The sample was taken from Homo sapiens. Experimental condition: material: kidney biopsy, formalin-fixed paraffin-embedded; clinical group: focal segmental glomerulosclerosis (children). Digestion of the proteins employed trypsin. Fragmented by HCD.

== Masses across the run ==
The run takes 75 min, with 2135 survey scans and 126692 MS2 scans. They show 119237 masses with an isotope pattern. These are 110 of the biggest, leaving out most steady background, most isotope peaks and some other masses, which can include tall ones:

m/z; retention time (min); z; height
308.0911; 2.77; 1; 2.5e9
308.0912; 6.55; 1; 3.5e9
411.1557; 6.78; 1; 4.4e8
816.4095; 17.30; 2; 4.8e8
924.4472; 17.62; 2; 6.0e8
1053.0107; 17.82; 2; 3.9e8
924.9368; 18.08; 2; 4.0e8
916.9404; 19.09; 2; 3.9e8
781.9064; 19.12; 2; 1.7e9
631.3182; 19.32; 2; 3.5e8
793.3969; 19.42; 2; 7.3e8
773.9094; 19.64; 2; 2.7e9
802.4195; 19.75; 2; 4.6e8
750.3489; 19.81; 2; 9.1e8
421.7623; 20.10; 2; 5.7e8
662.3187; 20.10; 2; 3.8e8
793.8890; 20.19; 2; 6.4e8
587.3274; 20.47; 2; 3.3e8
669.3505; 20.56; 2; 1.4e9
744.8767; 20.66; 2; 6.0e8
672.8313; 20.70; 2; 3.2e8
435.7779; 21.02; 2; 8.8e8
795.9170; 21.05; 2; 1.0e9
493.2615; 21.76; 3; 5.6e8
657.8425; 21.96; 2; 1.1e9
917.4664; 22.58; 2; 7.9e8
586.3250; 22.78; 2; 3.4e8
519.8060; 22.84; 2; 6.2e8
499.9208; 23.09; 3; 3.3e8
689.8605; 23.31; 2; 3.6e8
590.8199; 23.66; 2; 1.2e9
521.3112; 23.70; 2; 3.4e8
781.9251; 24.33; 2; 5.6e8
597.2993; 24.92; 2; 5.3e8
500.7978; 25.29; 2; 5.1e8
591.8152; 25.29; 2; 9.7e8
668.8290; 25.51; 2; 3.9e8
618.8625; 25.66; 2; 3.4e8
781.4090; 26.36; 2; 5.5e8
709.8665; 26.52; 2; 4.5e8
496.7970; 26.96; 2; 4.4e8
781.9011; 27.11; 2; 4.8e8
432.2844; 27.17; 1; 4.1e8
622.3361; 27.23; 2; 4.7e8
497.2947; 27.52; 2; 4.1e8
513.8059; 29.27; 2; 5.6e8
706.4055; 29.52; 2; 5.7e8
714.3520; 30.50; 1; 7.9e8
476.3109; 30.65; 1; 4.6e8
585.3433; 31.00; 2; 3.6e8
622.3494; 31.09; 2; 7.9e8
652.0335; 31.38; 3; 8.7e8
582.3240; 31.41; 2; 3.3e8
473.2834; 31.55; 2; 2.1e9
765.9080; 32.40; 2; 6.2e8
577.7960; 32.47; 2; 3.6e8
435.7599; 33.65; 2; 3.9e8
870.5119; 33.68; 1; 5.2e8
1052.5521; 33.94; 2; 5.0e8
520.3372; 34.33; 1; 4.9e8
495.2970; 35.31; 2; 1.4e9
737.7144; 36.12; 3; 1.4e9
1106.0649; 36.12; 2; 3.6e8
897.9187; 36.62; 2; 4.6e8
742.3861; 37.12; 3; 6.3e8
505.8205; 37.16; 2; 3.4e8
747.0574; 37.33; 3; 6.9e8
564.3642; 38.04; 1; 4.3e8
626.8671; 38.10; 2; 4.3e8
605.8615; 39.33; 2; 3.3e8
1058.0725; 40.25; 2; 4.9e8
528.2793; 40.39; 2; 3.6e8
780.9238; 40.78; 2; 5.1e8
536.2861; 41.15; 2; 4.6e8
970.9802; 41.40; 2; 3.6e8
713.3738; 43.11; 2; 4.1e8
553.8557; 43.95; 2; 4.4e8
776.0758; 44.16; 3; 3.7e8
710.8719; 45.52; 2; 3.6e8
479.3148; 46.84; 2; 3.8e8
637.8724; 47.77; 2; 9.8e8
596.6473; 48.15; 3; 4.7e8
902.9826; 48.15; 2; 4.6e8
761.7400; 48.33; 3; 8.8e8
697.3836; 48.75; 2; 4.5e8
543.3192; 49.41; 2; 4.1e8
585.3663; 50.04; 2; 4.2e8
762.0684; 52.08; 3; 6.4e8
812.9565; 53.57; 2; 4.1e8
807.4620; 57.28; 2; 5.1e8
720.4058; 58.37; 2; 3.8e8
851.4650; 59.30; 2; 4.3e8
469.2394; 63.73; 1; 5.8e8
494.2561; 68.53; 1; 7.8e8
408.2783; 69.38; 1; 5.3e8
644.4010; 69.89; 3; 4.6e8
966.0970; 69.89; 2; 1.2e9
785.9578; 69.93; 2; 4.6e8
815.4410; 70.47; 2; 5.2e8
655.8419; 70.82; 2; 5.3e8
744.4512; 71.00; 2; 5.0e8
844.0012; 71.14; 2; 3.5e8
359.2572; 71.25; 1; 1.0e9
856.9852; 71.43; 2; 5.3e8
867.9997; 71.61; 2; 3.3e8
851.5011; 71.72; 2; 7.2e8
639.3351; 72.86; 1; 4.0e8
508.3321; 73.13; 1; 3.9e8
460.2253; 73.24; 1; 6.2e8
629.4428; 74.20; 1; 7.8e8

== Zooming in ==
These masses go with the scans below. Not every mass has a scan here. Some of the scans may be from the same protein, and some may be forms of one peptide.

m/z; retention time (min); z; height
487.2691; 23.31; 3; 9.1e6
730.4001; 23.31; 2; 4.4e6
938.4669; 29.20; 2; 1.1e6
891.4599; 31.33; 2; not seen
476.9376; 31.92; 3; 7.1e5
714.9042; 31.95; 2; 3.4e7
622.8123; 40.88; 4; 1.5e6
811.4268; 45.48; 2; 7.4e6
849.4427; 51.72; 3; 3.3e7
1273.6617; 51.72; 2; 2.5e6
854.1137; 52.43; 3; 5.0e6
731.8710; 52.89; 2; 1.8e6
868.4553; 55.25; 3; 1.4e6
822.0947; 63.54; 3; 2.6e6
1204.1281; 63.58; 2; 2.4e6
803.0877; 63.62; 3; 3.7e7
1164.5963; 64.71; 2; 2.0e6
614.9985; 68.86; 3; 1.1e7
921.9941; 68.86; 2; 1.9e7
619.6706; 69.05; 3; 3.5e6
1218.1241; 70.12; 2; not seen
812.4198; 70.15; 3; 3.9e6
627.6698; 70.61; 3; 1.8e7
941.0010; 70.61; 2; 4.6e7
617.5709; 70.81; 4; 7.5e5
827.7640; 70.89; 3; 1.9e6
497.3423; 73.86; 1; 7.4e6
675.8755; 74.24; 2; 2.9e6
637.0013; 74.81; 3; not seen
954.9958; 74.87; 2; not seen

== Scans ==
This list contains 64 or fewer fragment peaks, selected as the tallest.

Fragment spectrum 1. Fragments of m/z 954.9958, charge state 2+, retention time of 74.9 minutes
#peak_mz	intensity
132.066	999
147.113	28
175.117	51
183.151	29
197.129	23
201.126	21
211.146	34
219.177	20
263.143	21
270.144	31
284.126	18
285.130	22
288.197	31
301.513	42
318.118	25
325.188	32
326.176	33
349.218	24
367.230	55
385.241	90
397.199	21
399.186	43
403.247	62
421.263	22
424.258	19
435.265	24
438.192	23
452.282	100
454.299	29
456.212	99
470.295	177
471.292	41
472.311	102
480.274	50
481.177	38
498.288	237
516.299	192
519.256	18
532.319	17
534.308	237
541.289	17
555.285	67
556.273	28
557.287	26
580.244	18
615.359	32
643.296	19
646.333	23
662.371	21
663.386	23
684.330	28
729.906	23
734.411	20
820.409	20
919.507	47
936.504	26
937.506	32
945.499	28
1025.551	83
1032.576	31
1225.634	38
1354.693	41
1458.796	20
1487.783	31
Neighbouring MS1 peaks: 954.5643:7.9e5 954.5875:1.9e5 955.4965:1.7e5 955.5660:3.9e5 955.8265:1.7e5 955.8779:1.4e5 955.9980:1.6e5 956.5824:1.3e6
Match: [+27.9949]-IQEGVESLAGYADIFLR
Conf.: 90%
Alternative assignments: -
Protein: Propionyl-CoA carboxylase beta chain, mitochondrial (PCCB, P05166)
Ions assigned: {"y1": 175.117, "b2": 270.144, "y2": 288.197, "b3": 399.186, "y3": 435.265, "b4-H2O": 438.192, "b4": 456.212, "b5": 555.285, "y5": 663.386, "b6": 684.330, "y6": 734.411, "y15^2": 820.409, "y8-H2O": 936.504, "y9": 1025.551, "y11": 1225.634, "y12": 1354.693}

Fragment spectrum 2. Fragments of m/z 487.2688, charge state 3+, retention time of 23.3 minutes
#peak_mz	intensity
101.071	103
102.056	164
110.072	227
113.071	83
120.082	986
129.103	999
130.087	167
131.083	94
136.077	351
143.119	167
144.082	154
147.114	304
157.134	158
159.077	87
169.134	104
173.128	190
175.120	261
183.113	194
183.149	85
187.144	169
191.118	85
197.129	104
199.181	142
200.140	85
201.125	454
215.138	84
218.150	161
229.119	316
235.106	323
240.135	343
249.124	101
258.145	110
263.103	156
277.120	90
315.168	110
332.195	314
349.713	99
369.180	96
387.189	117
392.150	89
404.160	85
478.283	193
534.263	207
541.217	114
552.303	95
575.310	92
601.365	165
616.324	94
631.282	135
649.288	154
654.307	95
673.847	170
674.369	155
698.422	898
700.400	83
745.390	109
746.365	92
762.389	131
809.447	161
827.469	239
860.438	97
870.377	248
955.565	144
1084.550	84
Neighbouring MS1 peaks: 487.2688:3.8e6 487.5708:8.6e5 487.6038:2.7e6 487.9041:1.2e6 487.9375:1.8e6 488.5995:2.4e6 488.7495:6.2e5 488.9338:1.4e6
Match: IDFEKEPLGVNAK
Conf.: 99%
Alternative assignments: -
Protein: Cytoplasmic aconitate hydratase (ACO1, P21399)
Ions assigned: {"imm E": 102.056, "imm F": 120.082, "y1-H2O": 129.103, "y1-NH3": 130.087, "y1": 147.114, "y2-H2O": 200.140, "a2": 201.125, "y2": 218.150, "b2": 229.119, "y3-NH3": 315.168, "y3": 332.195, "y7^2": 349.713, "int(EKE-H2O)": 369.180, "int(EKE)": 387.189, "y9^2": 478.283, "y6": 601.365, "y12^2": 673.847, "y7": 698.422, "y8-H2O": 809.447, "y8": 827.469, "y9": 955.565}

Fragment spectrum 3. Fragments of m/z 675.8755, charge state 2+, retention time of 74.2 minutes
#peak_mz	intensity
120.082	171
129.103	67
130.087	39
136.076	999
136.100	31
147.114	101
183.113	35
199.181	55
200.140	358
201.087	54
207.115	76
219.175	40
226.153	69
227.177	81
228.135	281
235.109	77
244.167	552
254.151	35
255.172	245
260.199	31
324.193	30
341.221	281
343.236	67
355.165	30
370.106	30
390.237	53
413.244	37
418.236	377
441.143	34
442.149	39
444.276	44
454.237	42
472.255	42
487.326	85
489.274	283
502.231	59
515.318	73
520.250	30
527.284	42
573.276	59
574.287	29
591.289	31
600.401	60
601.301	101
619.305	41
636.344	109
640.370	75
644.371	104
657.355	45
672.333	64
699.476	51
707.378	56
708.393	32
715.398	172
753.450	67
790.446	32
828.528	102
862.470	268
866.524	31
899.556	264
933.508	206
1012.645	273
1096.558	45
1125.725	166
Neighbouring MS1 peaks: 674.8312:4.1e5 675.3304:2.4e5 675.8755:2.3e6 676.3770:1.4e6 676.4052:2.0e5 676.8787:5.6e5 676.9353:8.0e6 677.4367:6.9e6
Match: [+27.9949]-LLYAFAEATVPK
Conf.: 90%
Alternative assignments: -
Protein: Propionyl-CoA carboxylase beta chain, mitochondrial (PCCB, P05166)
Ions assigned: {"imm F": 120.082, "y1-H2O": 129.103, "y1-NH3": 130.087, "imm Y": 136.076, "y1": 147.114, "int(AE)": 201.087, "int(YA-CO)": 207.115, "a2": 227.177, "int(YA)": 235.109, "y2": 244.167, "b2": 255.172, "y3": 343.236, "a3": 390.237, "b3": 418.236, "b4": 489.274, "y5": 515.318, "b5": 636.344, "y6": 644.371, "b6": 707.378, "y7": 715.398, "y8": 862.470, "y9": 933.508}

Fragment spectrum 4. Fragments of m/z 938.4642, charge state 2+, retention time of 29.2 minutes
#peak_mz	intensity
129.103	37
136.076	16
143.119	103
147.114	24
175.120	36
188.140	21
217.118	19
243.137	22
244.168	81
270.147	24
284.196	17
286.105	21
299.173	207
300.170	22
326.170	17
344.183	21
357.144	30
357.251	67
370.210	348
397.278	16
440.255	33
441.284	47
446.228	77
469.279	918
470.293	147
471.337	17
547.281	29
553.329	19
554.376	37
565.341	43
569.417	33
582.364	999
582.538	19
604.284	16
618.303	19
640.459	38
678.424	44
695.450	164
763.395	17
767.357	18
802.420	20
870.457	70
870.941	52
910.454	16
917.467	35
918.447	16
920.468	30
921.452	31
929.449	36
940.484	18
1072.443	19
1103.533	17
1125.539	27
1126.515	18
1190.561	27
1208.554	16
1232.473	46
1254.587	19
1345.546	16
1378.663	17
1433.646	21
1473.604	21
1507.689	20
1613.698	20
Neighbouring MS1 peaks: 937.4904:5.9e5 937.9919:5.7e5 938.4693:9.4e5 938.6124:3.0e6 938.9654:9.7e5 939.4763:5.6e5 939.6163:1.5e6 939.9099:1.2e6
Match: IETVNESWN[+0.9840]ALATPSDK
Conf.: 90%
Alternative assignments: -
Protein: Cytoplasmic aconitate hydratase (ACO1, P21399)
Ions assigned: {"y1-H2O": 129.103, "y1": 147.114, "b2": 243.137, "b3-H2O": 326.170, "b3": 344.183, "y4": 446.228, "y5": 547.281, "y6": 618.303, "y8": 802.420, "y9": 917.467, "precursor-H2O^2": 929.449, "y10": 1103.533, "y11": 1190.561, "y13": 1433.646}

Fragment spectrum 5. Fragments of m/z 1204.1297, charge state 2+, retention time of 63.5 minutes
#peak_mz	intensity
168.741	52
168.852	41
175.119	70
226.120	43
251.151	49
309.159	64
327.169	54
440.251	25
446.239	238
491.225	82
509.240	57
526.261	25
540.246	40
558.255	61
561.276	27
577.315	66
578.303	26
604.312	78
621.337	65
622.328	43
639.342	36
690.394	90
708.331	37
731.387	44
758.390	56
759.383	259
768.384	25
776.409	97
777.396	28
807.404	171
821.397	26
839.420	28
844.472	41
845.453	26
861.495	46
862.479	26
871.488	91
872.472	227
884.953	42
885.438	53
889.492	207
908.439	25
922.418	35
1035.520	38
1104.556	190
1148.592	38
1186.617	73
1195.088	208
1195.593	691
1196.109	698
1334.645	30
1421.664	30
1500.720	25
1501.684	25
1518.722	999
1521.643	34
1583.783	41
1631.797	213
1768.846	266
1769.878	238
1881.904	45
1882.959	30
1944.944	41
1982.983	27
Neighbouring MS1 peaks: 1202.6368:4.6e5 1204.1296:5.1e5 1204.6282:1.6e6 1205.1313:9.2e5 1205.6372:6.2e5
Match: QAPQTIHLPSGEILDVFDAAER
Conf.: 99%
Alternative assignments: -
Protein: Cytoplasmic aconitate hydratase (ACO1, P21399)
Ions assigned: {"y1": 175.119, "int(PQ)": 226.120, "int(IH)": 251.151, "int(PQTI)": 440.251, "y4": 446.239, "b5-NH3": 509.240, "b5": 526.261, "b6-H2O": 621.337, "b6-NH3": 622.328, "b6": 639.342, "int(PQTIHL)": 690.394, "y6": 708.331, "b7-H2O": 758.390, "b7-NH3": 759.383, "b7": 776.409, "y7": 807.404, "a8": 861.495, "b8-H2O": 871.488, "b8-NH3": 872.472, "y16^2": 884.953, "b8": 889.492, "y8": 922.418, "y9": 1035.520, "y20^2": 1104.556, "y10": 1148.592, "precursor-H2O^2": 1195.088, "precursor-NH3^2": 1195.593, "y12": 1334.645, "y13": 1421.664, "y14-H2O": 1500.720, "y14": 1518.722, "b15-NH3": 1583.783, "y15": 1631.797, "b18-NH3": 1944.944, "y18": 1982.983}

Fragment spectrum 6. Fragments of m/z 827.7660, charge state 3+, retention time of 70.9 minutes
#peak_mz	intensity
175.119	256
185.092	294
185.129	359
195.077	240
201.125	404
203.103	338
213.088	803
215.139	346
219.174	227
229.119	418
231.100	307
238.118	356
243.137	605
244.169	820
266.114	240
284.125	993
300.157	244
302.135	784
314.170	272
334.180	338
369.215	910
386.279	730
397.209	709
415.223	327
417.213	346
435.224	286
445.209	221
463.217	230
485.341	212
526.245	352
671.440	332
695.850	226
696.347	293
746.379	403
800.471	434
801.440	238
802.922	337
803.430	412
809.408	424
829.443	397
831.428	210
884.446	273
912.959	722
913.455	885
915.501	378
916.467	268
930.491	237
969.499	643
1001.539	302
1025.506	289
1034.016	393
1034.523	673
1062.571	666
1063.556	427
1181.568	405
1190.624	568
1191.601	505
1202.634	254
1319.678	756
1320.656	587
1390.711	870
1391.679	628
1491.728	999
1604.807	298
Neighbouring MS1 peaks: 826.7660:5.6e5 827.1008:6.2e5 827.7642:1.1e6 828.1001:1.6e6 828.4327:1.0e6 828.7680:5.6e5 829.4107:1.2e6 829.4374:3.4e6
Match: ETAIELGYLTAEQFDEWVK[+14.0157]PK
Conf.: 90%
Alternative assignments: -
Protein: Fumarate hydratase, mitochondrial (FH, P07954)
Ions assigned: {"y3-NH3^2": 185.129, "a2": 203.103, "b2-H2O": 213.088, "int(LT)": 215.139, "b2": 231.100, "y2": 244.169, "b3-H2O": 284.125, "int(ELG)": 300.157, "b3": 302.135, "int(AIE)": 314.170, "int(LGY)": 334.180, "y3": 386.279, "b4-H2O": 397.209, "b4": 415.223, "int(GYLT)": 435.224, "int(ELGY)": 463.217, "y4": 485.341, "b5-H2O": 526.245, "y11^2": 695.850, "b7-H2O": 696.347, "y12^2": 746.379, "y6": 800.471, "y13^2": 802.922, "y13^2 isotope": 803.430, "y14^2": 884.446, "y15^2": 912.959, "y15^2 isotope": 913.455, "y7": 915.501, "y16^2": 969.499, "y17-NH3^2": 1025.506, "y17^2": 1034.016, "y17^2 isotope": 1034.523, "y8": 1062.571, "y9": 1190.624, "y10": 1319.678, "y11": 1390.711, "y12": 1491.728, "y13": 1604.807}

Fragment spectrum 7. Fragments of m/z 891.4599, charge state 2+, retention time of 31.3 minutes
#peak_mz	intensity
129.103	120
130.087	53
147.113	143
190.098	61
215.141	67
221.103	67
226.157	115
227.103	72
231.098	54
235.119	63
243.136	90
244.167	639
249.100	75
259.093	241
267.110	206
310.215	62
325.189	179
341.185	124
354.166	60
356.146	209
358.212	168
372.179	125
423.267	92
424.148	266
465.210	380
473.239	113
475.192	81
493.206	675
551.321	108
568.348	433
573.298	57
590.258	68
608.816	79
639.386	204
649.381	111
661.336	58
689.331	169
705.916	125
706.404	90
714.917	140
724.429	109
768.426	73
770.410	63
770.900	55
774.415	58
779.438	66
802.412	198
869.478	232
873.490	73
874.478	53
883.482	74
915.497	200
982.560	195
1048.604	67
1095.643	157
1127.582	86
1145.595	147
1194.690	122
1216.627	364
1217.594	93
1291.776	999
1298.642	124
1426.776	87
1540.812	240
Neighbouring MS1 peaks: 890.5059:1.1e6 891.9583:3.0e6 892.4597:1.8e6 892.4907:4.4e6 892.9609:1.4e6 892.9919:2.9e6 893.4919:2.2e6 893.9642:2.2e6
Match: not identified

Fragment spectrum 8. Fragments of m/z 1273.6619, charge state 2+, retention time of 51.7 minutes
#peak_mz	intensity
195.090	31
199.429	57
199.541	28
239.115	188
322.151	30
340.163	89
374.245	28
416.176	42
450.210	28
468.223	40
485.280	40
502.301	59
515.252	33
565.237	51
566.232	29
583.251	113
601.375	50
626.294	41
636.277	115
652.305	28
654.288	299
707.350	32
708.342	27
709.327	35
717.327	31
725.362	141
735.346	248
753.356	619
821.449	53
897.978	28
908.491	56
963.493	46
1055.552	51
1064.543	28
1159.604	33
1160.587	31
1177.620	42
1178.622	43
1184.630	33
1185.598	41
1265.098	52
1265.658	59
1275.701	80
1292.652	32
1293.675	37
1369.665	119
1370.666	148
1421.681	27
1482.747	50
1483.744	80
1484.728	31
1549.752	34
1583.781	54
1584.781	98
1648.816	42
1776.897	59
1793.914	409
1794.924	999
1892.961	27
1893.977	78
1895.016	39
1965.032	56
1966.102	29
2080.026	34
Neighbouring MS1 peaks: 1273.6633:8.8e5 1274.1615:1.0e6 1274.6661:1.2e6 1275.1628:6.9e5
Match: THTQDAVPLTLGQEFSGYVQQVK
Conf.: 99%
Alternative assignments: -
Protein: Fumarate hydratase, mitochondrial (FH, P07954)
Ions assigned: {"b2": 239.115, "b3-H2O": 322.151, "b3": 340.163, "y3": 374.245, "int(TQDA)": 416.176, "b4-H2O": 450.210, "b4": 468.223, "y4-NH3": 485.280, "y4": 502.301, "b5-H2O": 565.237, "b5": 583.251, "y5": 601.375, "a6": 626.294, "b6-H2O": 636.277, "b6": 654.288, "a7": 725.362, "b7-H2O": 735.346, "b7": 753.356, "y7": 821.449, "y8": 908.491, "b9": 963.493, "y9": 1055.552, "b10": 1064.543, "b11-H2O": 1159.604, "b11-NH3": 1160.587, "b11": 1177.620, "b11 isotope": 1178.622, "y12": 1369.665, "y12 isotope": 1370.666, "y13": 1482.747, "y13 isotope": 1483.744, "y14": 1583.781, "y14 isotope": 1584.781, "y16-NH3": 1776.897, "y16": 1793.914}

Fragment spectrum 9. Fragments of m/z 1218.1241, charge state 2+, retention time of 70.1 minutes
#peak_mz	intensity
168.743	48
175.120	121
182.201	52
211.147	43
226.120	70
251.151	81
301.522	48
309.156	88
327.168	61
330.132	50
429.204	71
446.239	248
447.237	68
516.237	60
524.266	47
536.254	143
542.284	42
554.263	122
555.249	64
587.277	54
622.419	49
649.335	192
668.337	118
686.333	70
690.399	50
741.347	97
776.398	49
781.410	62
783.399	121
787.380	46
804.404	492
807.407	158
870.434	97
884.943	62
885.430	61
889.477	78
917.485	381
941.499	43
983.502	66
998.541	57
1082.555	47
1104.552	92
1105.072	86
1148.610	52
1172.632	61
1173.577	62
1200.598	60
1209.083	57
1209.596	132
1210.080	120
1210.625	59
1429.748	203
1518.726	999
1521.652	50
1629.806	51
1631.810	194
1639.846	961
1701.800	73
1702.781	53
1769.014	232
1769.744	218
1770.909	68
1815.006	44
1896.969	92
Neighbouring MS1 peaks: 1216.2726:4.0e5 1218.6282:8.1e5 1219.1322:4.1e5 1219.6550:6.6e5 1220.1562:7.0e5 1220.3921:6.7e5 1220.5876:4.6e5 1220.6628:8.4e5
Match: [+27.9949]-QAPQTIHLPSGEILDVFDAAER
Conf.: 40%
Alternative assignments: -
Protein: Cytoplasmic aconitate hydratase (ACO1, P21399), if the peptide is right
Ions assigned: {"y1": 175.120, "int(LP)": 211.147, "int(PQ)": 226.120, "int(IH)": 251.151, "int(PQT-H2O)": 309.156, "int(PQT)": 327.168, "y4-NH3": 429.204, "y4": 446.239, "b5-H2O": 536.254, "b5": 554.263, "b6-H2O": 649.335, "int(PQTIHL)": 690.399, "b7-NH3": 787.380, "b7": 804.404, "y7": 807.407, "y16^2": 884.943, "b8": 917.485, "y17^2": 941.499, "y18-NH3^2": 983.502, "y20^2": 1104.552, "y10": 1148.610, "precursor-NH3^2": 1209.596, "y14": 1518.726, "y15": 1631.810}

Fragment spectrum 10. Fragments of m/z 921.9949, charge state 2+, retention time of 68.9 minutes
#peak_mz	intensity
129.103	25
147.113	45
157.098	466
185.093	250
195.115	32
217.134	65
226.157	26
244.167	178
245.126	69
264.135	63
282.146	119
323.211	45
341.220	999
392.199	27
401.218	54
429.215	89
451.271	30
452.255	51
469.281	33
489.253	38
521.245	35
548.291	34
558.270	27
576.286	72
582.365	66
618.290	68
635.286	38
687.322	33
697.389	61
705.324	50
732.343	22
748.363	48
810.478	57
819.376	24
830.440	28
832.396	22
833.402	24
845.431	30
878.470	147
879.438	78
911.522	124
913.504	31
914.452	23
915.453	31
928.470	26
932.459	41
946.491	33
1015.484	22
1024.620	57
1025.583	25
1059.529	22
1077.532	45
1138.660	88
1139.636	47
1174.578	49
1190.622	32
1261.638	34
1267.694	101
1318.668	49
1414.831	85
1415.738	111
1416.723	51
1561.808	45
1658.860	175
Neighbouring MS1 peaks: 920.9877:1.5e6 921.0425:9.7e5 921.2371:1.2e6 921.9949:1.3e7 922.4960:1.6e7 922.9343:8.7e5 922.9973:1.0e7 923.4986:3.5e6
Match: SPPFFENLTLDLQPPK
Conf.: 99%
Alternative assignments: -
Protein: Cytoplasmic aconitate hydratase (ACO1, P21399)
Ions assigned: {"y1-H2O": 129.103, "y1": 147.113, "a2": 157.098, "b2": 185.093, "int(PP)": 195.115, "y2-H2O": 226.157, "y2": 244.167, "b3-H2O": 264.135, "b3": 282.146, "y3-H2O": 323.211, "y3": 341.220, "int(PFF)": 392.199, "a4": 401.218, "b4": 429.215, "y4-H2O": 451.271, "y4-NH3": 452.255, "y4": 469.281, "int(PPFF)": 489.253, "int(PFFE)": 521.245, "a5": 548.291, "b5-H2O": 558.270, "b5": 576.286, "y5": 582.365, "int(PFFEN)": 635.286, "b6-H2O": 687.322, "y6": 697.389, "b6": 705.324, "int(PPFFEN)": 732.343, "y7": 810.478, "b7": 819.376, "y15^2": 878.470, "y8": 911.522, "b8-H2O": 914.452, "b8": 932.459, "b9-H2O": 1015.484, "y9": 1024.620, "y10": 1138.660, "b11": 1261.638, "y11": 1267.694, "y13": 1561.808, "y14": 1658.860}

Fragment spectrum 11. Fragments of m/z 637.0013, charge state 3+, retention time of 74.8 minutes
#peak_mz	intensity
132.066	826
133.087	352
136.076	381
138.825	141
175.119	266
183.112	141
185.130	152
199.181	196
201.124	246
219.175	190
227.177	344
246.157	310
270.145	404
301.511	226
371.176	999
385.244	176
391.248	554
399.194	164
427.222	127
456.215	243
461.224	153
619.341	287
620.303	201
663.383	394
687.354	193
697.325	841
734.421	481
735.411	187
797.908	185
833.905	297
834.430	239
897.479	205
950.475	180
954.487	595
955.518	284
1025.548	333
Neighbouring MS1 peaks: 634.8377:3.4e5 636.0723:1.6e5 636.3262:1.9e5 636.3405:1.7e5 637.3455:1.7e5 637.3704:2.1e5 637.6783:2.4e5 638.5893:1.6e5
Same neutral mass as scan 1, in a different charge state and at about the same time. The peaks in common include that scan's b2, b3, b4, y1, y5, y6 and y9.
Match: [+27.9949]-IQEGVESLAGYADIFLR
Conf.: 85%
Alternative assignments: -
Protein: Propionyl-CoA carboxylase beta chain, mitochondrial (PCCB, P05166)
Ions assigned: {"imm Y": 136.076, "y1": 175.119, "b2": 270.145, "b3": 399.194, "b4": 456.215, "y5": 663.383, "y6": 734.421, "y7": 897.479, "y8": 954.487, "y9": 1025.548}

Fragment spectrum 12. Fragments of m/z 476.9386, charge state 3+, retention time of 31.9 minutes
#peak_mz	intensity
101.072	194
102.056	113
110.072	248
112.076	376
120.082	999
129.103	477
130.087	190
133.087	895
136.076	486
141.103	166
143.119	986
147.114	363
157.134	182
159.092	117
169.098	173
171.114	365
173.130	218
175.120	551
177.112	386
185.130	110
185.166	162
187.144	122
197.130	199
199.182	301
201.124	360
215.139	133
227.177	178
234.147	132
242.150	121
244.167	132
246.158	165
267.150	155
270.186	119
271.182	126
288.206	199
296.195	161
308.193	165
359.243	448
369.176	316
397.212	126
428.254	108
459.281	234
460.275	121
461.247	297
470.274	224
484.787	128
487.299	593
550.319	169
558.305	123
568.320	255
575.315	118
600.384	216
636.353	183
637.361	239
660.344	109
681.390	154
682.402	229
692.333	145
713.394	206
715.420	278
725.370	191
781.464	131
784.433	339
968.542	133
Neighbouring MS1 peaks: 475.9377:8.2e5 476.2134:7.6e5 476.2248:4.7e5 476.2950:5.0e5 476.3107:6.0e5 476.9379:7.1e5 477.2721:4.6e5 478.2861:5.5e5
Match: VTIM[+15.9949]PK[+27.9949]DIQLAR
Conf.: 85%
Alternative assignments: -
Protein: Histone H3.3 (H3-3A, P84243) (or a close relative)
Ions assigned: {"imm Q": 101.072, "a2": 173.130, "y1": 175.120, "b2": 201.124, "y2": 246.158, "b3-H2O": 296.195, "y3": 359.243, "b4": 461.247, "y4-NH3": 470.274, "y8^2": 484.787, "y4": 487.299, "b5": 558.305, "y5": 600.384, "y6": 715.420, "y8": 968.542}

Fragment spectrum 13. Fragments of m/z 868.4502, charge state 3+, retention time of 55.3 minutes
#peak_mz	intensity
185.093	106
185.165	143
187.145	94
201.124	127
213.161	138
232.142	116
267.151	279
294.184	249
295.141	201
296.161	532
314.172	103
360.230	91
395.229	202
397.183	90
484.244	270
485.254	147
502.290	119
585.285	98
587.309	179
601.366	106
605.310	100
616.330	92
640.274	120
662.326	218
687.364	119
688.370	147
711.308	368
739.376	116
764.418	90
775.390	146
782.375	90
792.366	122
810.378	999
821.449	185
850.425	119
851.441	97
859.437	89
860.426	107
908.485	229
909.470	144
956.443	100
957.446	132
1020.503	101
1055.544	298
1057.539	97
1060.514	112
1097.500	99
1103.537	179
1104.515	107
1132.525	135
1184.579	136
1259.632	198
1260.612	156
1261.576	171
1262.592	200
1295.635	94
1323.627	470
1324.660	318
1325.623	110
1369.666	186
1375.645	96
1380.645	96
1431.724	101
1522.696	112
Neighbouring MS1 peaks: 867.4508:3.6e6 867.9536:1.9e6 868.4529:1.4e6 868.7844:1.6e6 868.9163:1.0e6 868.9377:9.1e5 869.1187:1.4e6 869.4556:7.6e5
Relative to scan 8, the neutral mass is about 57.02 Da heavier. The peaks in common include that scan's y4, y5, y7, y8, y9 and y12. Moved by the same mass: that scan's b3 to 397.183, b5 to 640.274, b6 to 711.308, b7 to 810.378, b9 to 1020.503.
Match: [+57.0215]-THTQDAVPLTLGQEFSGYVQQVK
Conf.: 55%
Alternative assignments: TH[+57.0215]TQDAVPLTLGQEFSGYVQQVK, 20%
Protein: Fumarate hydratase, mitochondrial (FH, P07954), if the peptide is right
Ions assigned, assuming the first: {"b3": 397.183, "y4": 502.290, "y5": 601.366, "b5": 640.274, "b6": 711.308, "y6": 764.418, "a7": 782.375, "b7-H2O": 792.366, "b7": 810.378, "y7": 821.449, "y8": 908.485, "b9": 1020.503, "y9": 1055.544, "b10-H2O": 1103.537, "b10-NH3": 1104.515, "y10": 1184.579, "y11-NH3": 1295.635, "y12": 1369.666}

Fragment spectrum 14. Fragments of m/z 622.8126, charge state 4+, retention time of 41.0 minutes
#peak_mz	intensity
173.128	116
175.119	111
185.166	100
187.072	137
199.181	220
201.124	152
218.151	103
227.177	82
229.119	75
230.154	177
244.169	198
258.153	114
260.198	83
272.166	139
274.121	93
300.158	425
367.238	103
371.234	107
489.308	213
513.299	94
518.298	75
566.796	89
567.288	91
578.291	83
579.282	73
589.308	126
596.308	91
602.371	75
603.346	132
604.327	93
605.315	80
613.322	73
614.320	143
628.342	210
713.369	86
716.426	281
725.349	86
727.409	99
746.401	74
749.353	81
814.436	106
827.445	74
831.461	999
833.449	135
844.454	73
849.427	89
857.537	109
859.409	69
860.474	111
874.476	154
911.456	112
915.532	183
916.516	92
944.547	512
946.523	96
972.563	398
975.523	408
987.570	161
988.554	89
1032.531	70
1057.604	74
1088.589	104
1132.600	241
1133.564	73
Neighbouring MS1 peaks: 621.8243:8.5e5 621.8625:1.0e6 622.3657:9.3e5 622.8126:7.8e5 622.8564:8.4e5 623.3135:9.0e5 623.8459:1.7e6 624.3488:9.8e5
Match: DQIIEKDAALC[+57.0215]VLIDEM[+15.9949]NERP
Conf.: 45%
Alternative assignments: -
Protein: Mediator of RNA polymerase II transcription subunit 7 (MED7, O43513), if the peptide is right
Ions assigned: {"y2": 272.166, "b6": 727.409, "b15^2": 849.427}

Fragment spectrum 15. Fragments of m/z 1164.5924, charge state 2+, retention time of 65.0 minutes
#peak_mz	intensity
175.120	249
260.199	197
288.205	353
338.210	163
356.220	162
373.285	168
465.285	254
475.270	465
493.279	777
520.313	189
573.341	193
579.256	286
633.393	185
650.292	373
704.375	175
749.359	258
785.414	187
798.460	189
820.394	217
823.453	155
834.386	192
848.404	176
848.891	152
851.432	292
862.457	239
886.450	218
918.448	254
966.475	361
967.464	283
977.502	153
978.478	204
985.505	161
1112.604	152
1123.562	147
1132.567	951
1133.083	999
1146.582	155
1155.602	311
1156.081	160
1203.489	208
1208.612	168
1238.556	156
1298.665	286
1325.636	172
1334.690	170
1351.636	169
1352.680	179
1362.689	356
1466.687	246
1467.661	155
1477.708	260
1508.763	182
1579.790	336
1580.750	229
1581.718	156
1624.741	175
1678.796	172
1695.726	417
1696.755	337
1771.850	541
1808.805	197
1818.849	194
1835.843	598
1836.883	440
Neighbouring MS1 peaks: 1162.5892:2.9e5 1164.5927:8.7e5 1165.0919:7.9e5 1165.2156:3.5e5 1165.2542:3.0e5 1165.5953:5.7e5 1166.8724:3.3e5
Match: [+42.0106]-AEAHQAVAFQFTVTPDGIDLR
Conf.: 99%
Alternative assignments: -
Protein: Carnitine O-palmitoyltransferase 1, liver isoform (CPT1A, P50416)
Ions assigned: {"y1": 175.120, "y2": 288.205, "y5": 573.341, "b5": 579.256, "b6": 650.292, "b7": 749.359, "y7": 785.414, "b8": 820.394, "y8": 886.450, "b9": 967.464, "precursor-H2O^2": 1155.602, "precursor-NH3^2": 1156.081, "b12-H2O": 1325.636, "y13": 1508.763, "y14": 1579.790}

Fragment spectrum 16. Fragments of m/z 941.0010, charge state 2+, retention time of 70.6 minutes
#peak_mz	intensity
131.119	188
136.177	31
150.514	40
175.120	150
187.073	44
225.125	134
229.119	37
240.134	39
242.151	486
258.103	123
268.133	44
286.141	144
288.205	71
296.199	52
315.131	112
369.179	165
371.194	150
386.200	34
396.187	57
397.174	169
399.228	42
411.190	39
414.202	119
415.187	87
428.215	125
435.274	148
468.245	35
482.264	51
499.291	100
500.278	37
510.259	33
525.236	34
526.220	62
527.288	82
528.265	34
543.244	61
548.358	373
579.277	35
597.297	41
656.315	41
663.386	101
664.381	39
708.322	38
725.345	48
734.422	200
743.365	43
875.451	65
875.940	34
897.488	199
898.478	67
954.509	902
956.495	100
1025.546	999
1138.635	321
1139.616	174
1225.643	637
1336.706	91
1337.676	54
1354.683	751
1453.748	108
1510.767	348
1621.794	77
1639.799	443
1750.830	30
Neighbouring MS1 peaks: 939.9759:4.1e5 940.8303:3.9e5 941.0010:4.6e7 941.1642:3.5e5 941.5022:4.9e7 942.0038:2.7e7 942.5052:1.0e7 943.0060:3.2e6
Relative to scan 1, the neutral mass is about 27.99 Da lighter. Shared peaks include scan 1's y1, y2, y3, y5, y6 and y9. Shifted by that mass: that scan's b2 to 242.151, b3 to 371.194, b4 to 428.215, b5 to 527.288.
Match: IQEGVESLAGYADIFLR
Conf.: 99%
Alternative assignments: -
Protein: Propionyl-CoA carboxylase beta chain, mitochondrial (PCCB, P05166)
Ions assigned: {"y1": 175.120, "int(EG)": 187.073, "b2-NH3": 225.125, "int(VE)": 229.119, "b2": 242.151, "int(EGV)": 286.141, "y2": 288.205, "int(QEG)": 315.131, "b3": 371.194, "b4-NH3": 411.190, "int(QEGV)": 414.202, "int(EGVE)": 415.187, "b4": 428.215, "y3": 435.274, "a5": 499.291, "b5-NH3": 510.259, "b5": 527.288, "y4": 548.358, "y5": 663.386, "b7-H2O": 725.345, "y6": 734.422, "b7": 743.365, "y16-H2O^2": 875.451, "y16-NH3^2": 875.940, "y7": 897.488, "y8": 954.509, "y9": 1025.546, "y10": 1138.635, "y12-H2O": 1336.706, "y12-NH3": 1337.676}

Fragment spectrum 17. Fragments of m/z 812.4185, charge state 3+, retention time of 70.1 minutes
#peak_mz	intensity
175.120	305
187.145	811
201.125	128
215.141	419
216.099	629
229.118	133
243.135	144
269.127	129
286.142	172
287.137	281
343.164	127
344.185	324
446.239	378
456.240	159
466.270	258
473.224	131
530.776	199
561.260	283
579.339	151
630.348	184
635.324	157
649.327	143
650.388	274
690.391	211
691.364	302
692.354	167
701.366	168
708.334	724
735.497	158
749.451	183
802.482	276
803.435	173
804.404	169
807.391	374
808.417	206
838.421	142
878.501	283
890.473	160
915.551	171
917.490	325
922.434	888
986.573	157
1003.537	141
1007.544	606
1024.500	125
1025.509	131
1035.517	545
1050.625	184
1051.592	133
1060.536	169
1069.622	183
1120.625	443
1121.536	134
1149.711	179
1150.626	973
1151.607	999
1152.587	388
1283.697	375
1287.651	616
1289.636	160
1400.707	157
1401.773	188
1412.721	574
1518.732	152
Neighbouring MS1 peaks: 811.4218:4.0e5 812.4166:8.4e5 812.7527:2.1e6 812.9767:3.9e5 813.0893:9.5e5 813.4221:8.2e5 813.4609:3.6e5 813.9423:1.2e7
Match: [+27.9949]-QAPQTIHLPSGEILDVFDAAER
Conf.: 35%
Alternative assignments: -
Protein: Cytoplasmic aconitate hydratase (ACO1, P21399), if the peptide is right
Ions assigned: {"y1": 175.120, "y2-NH3": 287.137, "y4": 446.239, "y5": 561.260, "b12-H2O^2": 635.324, "b6-H2O": 649.327, "b13-NH3^2": 692.354, "y6": 708.334, "b7": 804.404, "y7": 807.391, "b8": 917.490, "y8": 922.434, "y9": 1035.517, "b12": 1287.651, "b13": 1400.707, "y14": 1518.732}

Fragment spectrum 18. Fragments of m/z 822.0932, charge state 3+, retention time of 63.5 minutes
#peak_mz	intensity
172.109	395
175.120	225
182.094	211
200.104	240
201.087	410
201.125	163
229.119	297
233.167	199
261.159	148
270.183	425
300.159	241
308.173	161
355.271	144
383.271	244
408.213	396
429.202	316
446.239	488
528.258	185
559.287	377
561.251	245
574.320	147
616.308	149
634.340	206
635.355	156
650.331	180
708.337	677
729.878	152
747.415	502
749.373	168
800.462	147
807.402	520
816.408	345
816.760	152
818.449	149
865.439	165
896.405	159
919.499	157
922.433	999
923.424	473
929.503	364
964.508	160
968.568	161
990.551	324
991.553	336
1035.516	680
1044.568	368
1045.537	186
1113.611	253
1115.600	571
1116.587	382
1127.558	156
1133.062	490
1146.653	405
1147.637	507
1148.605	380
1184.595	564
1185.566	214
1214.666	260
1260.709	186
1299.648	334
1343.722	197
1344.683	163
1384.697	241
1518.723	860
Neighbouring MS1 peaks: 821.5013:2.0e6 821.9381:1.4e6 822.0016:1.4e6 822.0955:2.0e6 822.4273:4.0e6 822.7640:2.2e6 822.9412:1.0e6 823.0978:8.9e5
Relative to scan 5, the neutral mass is about 57.01 Da heavier. Shared peaks include scan 5's y1, y4, y6, y7, y8, y9 and y10.
Match: QAPQTIH[+57.0215]LPSGEILDVFDAAER
Conf.: 65%
Alternative assignments: -
Protein: Cytoplasmic aconitate hydratase (ACO1, P21399), if the peptide is right
Ions assigned: {"a2": 172.109, "y1": 175.120, "b2-H2O": 182.094, "b2": 200.104, "int(GEI)": 300.159, "b7-H2O^2": 408.213, "y4": 446.239, "b12-NH3^2": 650.331, "y6": 708.337, "int(PQTIH[+57.0215]L)": 747.415, "y7": 807.402, "y15^2": 816.408, "y8": 922.433, "y9": 1035.516, "b19^2": 1045.537, "y10": 1148.605, "b12-NH3": 1299.648}

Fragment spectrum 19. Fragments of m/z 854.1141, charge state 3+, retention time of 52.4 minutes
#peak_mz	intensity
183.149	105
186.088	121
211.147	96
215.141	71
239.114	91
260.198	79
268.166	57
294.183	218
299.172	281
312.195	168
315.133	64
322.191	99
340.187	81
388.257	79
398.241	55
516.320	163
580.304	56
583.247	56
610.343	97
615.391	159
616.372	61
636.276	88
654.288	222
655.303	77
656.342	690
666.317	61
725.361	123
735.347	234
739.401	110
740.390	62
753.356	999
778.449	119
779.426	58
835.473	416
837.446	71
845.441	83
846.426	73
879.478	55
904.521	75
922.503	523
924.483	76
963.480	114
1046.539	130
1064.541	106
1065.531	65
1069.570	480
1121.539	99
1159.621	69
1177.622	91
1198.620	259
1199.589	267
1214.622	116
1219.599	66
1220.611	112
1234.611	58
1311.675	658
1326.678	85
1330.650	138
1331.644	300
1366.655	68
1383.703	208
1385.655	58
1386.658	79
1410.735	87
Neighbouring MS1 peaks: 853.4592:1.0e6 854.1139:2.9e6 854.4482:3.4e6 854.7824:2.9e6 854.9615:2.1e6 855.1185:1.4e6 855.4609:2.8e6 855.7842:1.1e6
Match: unidentified

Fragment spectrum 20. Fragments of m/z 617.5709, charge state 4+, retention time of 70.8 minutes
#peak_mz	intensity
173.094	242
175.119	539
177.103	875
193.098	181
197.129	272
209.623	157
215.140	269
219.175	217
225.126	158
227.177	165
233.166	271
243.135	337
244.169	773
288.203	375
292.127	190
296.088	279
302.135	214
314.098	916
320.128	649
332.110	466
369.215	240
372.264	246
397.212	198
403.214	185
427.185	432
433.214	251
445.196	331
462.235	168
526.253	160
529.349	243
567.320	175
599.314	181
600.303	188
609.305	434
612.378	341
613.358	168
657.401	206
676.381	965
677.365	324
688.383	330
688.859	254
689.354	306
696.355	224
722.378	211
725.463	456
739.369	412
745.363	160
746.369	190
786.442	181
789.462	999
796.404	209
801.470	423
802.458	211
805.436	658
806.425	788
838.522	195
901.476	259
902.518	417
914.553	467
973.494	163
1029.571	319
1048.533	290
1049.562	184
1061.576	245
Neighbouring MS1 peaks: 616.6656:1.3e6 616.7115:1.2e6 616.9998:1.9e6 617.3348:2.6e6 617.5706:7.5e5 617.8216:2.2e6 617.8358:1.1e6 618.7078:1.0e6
Relative to scan 6, the neutral mass is about 14.02 Da lighter. Recurring here: that scan's b3 and y2. Moved by the same mass, divided by the ion's charge: scan 6's y3 to 372.264, y6 to 786.442, y7 to 901.476, y8 to 1048.533, y12^2 to 739.369.
Match: ETAIELGYLTAEQFDEWVKPK
Conf.: 90%
Alternative assignments: -
Protein: Fumarate hydratase, mitochondrial (FH, P07954)
Ions assigned: {"y2": 244.169, "b3": 302.135, "y3": 372.264, "b4-H2O": 397.212, "b5-H2O": 526.253, "y5": 657.401, "y11^2": 688.859, "b7-H2O": 696.355, "y12^2": 739.369, "y6": 786.442, "y7": 901.476, "y8": 1048.533}

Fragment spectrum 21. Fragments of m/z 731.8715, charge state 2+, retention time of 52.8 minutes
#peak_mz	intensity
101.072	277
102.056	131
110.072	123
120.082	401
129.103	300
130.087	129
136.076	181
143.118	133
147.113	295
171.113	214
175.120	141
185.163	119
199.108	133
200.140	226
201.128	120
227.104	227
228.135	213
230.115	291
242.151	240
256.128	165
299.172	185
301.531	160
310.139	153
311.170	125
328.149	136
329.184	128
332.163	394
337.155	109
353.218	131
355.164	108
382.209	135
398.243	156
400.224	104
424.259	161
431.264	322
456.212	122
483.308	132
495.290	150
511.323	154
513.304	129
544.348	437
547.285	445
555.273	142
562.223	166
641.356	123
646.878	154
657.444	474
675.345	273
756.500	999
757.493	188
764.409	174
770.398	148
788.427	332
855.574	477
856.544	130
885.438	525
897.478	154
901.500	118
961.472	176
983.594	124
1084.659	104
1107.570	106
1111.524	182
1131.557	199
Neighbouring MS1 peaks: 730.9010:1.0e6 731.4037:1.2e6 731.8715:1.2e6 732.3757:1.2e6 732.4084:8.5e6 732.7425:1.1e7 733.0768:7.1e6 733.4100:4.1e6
Match: [+27.9949]-GFVDDIIQPSSTR
Conf.: 90%
Alternative assignments: -
Protein: Propionyl-CoA carboxylase beta chain, mitochondrial (PCCB, P05166)
Ions assigned: {"imm Q": 101.072, "imm F": 120.082, "y1": 175.120, "b3": 332.163, "y5": 547.285, "b5": 562.223, "y6": 675.345, "y7": 788.427, "y8": 901.500, "y10": 1131.557}

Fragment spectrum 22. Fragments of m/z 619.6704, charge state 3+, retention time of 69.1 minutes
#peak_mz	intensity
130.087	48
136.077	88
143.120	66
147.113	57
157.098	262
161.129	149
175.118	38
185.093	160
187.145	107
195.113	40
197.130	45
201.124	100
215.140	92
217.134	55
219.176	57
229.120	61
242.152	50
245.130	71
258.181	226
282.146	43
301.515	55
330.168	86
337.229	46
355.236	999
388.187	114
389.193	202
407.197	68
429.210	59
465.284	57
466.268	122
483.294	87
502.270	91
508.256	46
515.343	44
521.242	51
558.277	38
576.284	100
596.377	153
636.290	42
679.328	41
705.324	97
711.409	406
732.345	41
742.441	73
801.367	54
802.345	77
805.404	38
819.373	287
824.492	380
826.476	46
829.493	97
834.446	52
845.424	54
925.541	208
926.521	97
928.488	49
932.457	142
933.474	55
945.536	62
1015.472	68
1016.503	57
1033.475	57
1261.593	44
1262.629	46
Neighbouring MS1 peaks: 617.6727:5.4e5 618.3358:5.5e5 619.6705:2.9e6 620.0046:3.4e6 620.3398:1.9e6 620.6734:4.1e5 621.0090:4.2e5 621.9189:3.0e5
Match: no peptide assigned

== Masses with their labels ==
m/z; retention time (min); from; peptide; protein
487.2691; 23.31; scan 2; IDFEKEPLGVNAK; ACO1
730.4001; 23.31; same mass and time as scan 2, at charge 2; IDFEKEPLGVNAK; ACO1
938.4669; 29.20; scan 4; IETVNESWN[+0.9840]ALATPSDK; ACO1
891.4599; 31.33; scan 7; unassigned; -
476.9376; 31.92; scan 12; VTIM[+15.9949]PK[+27.9949]DIQLAR; H3-3A (or a close relative)
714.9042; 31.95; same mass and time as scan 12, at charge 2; VTIM[+15.9949]PK[+27.9949]DIQLAR; H3-3A (or a close relative)
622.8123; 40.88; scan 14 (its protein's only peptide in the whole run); DQIIEKDAALC[+57.0215]VLIDEM[+15.9949]NERP (only a guess); MED7, if the peptide is right (rests on one peptide)
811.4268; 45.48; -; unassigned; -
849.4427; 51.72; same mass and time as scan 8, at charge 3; THTQDAVPLTLGQEFSGYVQQVK; FH
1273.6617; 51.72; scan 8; THTQDAVPLTLGQEFSGYVQQVK; FH
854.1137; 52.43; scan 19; unassigned; -
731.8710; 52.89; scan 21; [+27.9949]-GFVDDIIQPSSTR; PCCB
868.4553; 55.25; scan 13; [+57.0215]-THTQDAVPLTLGQEFSGYVQQVK (uncertain); FH, if the peptide is right
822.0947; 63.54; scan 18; QAPQTIH[+57.0215]LPSGEILDVFDAAER (uncertain); ACO1, if the peptide is right
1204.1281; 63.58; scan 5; QAPQTIHLPSGEILDVFDAAER; ACO1
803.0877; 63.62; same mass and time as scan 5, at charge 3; QAPQTIHLPSGEILDVFDAAER; ACO1
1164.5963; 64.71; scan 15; [+42.0106]-AEAHQAVAFQFTVTPDGIDLR; CPT1A
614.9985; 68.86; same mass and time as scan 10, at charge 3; SPPFFENLTLDLQPPK; ACO1
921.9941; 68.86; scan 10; SPPFFENLTLDLQPPK; ACO1
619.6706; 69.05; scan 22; unassigned; -
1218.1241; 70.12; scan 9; [+27.9949]-QAPQTIHLPSGEILDVFDAAER (only a guess); ACO1, if the peptide is right
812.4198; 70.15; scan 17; [+27.9949]-QAPQTIHLPSGEILDVFDAAER (only a guess); ACO1, if the peptide is right
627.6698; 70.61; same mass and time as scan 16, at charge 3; IQEGVESLAGYADIFLR; PCCB
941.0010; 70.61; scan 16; IQEGVESLAGYADIFLR; PCCB
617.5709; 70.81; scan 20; ETAIELGYLTAEQFDEWVKPK; FH
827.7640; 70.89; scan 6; ETAIELGYLTAEQFDEWVK[+14.0157]PK; FH
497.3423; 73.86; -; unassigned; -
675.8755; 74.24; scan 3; [+27.9949]-LLYAFAEATVPK; PCCB
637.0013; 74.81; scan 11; [+27.9949]-IQEGVESLAGYADIFLR; PCCB
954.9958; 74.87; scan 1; [+27.9949]-IQEGVESLAGYADIFLR; PCCB

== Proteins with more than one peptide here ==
- Scans 1, 3, 11, 16 and 21: 3 peptides of Propionyl-CoA carboxylase beta chain, mitochondrial (PCCB, P05166). These scans cover residues 166-182, 415-426 and 500-512 of its 539 residues.
- Scans 2, 4, 5 and 10: 4 peptides of Cytoplasmic aconitate hydratase (ACO1, P21399). These scans cover residues 568-580, 616-632, 645-660 and 737-758 of its 889 residues. Scans 9, 17 and 18 may belong here too.
- Scans 6, 8 and 20: 2 peptides of Fumarate hydratase, mitochondrial (FH, P07954). These scans cover residues 234-256 and 484-504 of its 510 residues. Scan 13 may belong here too.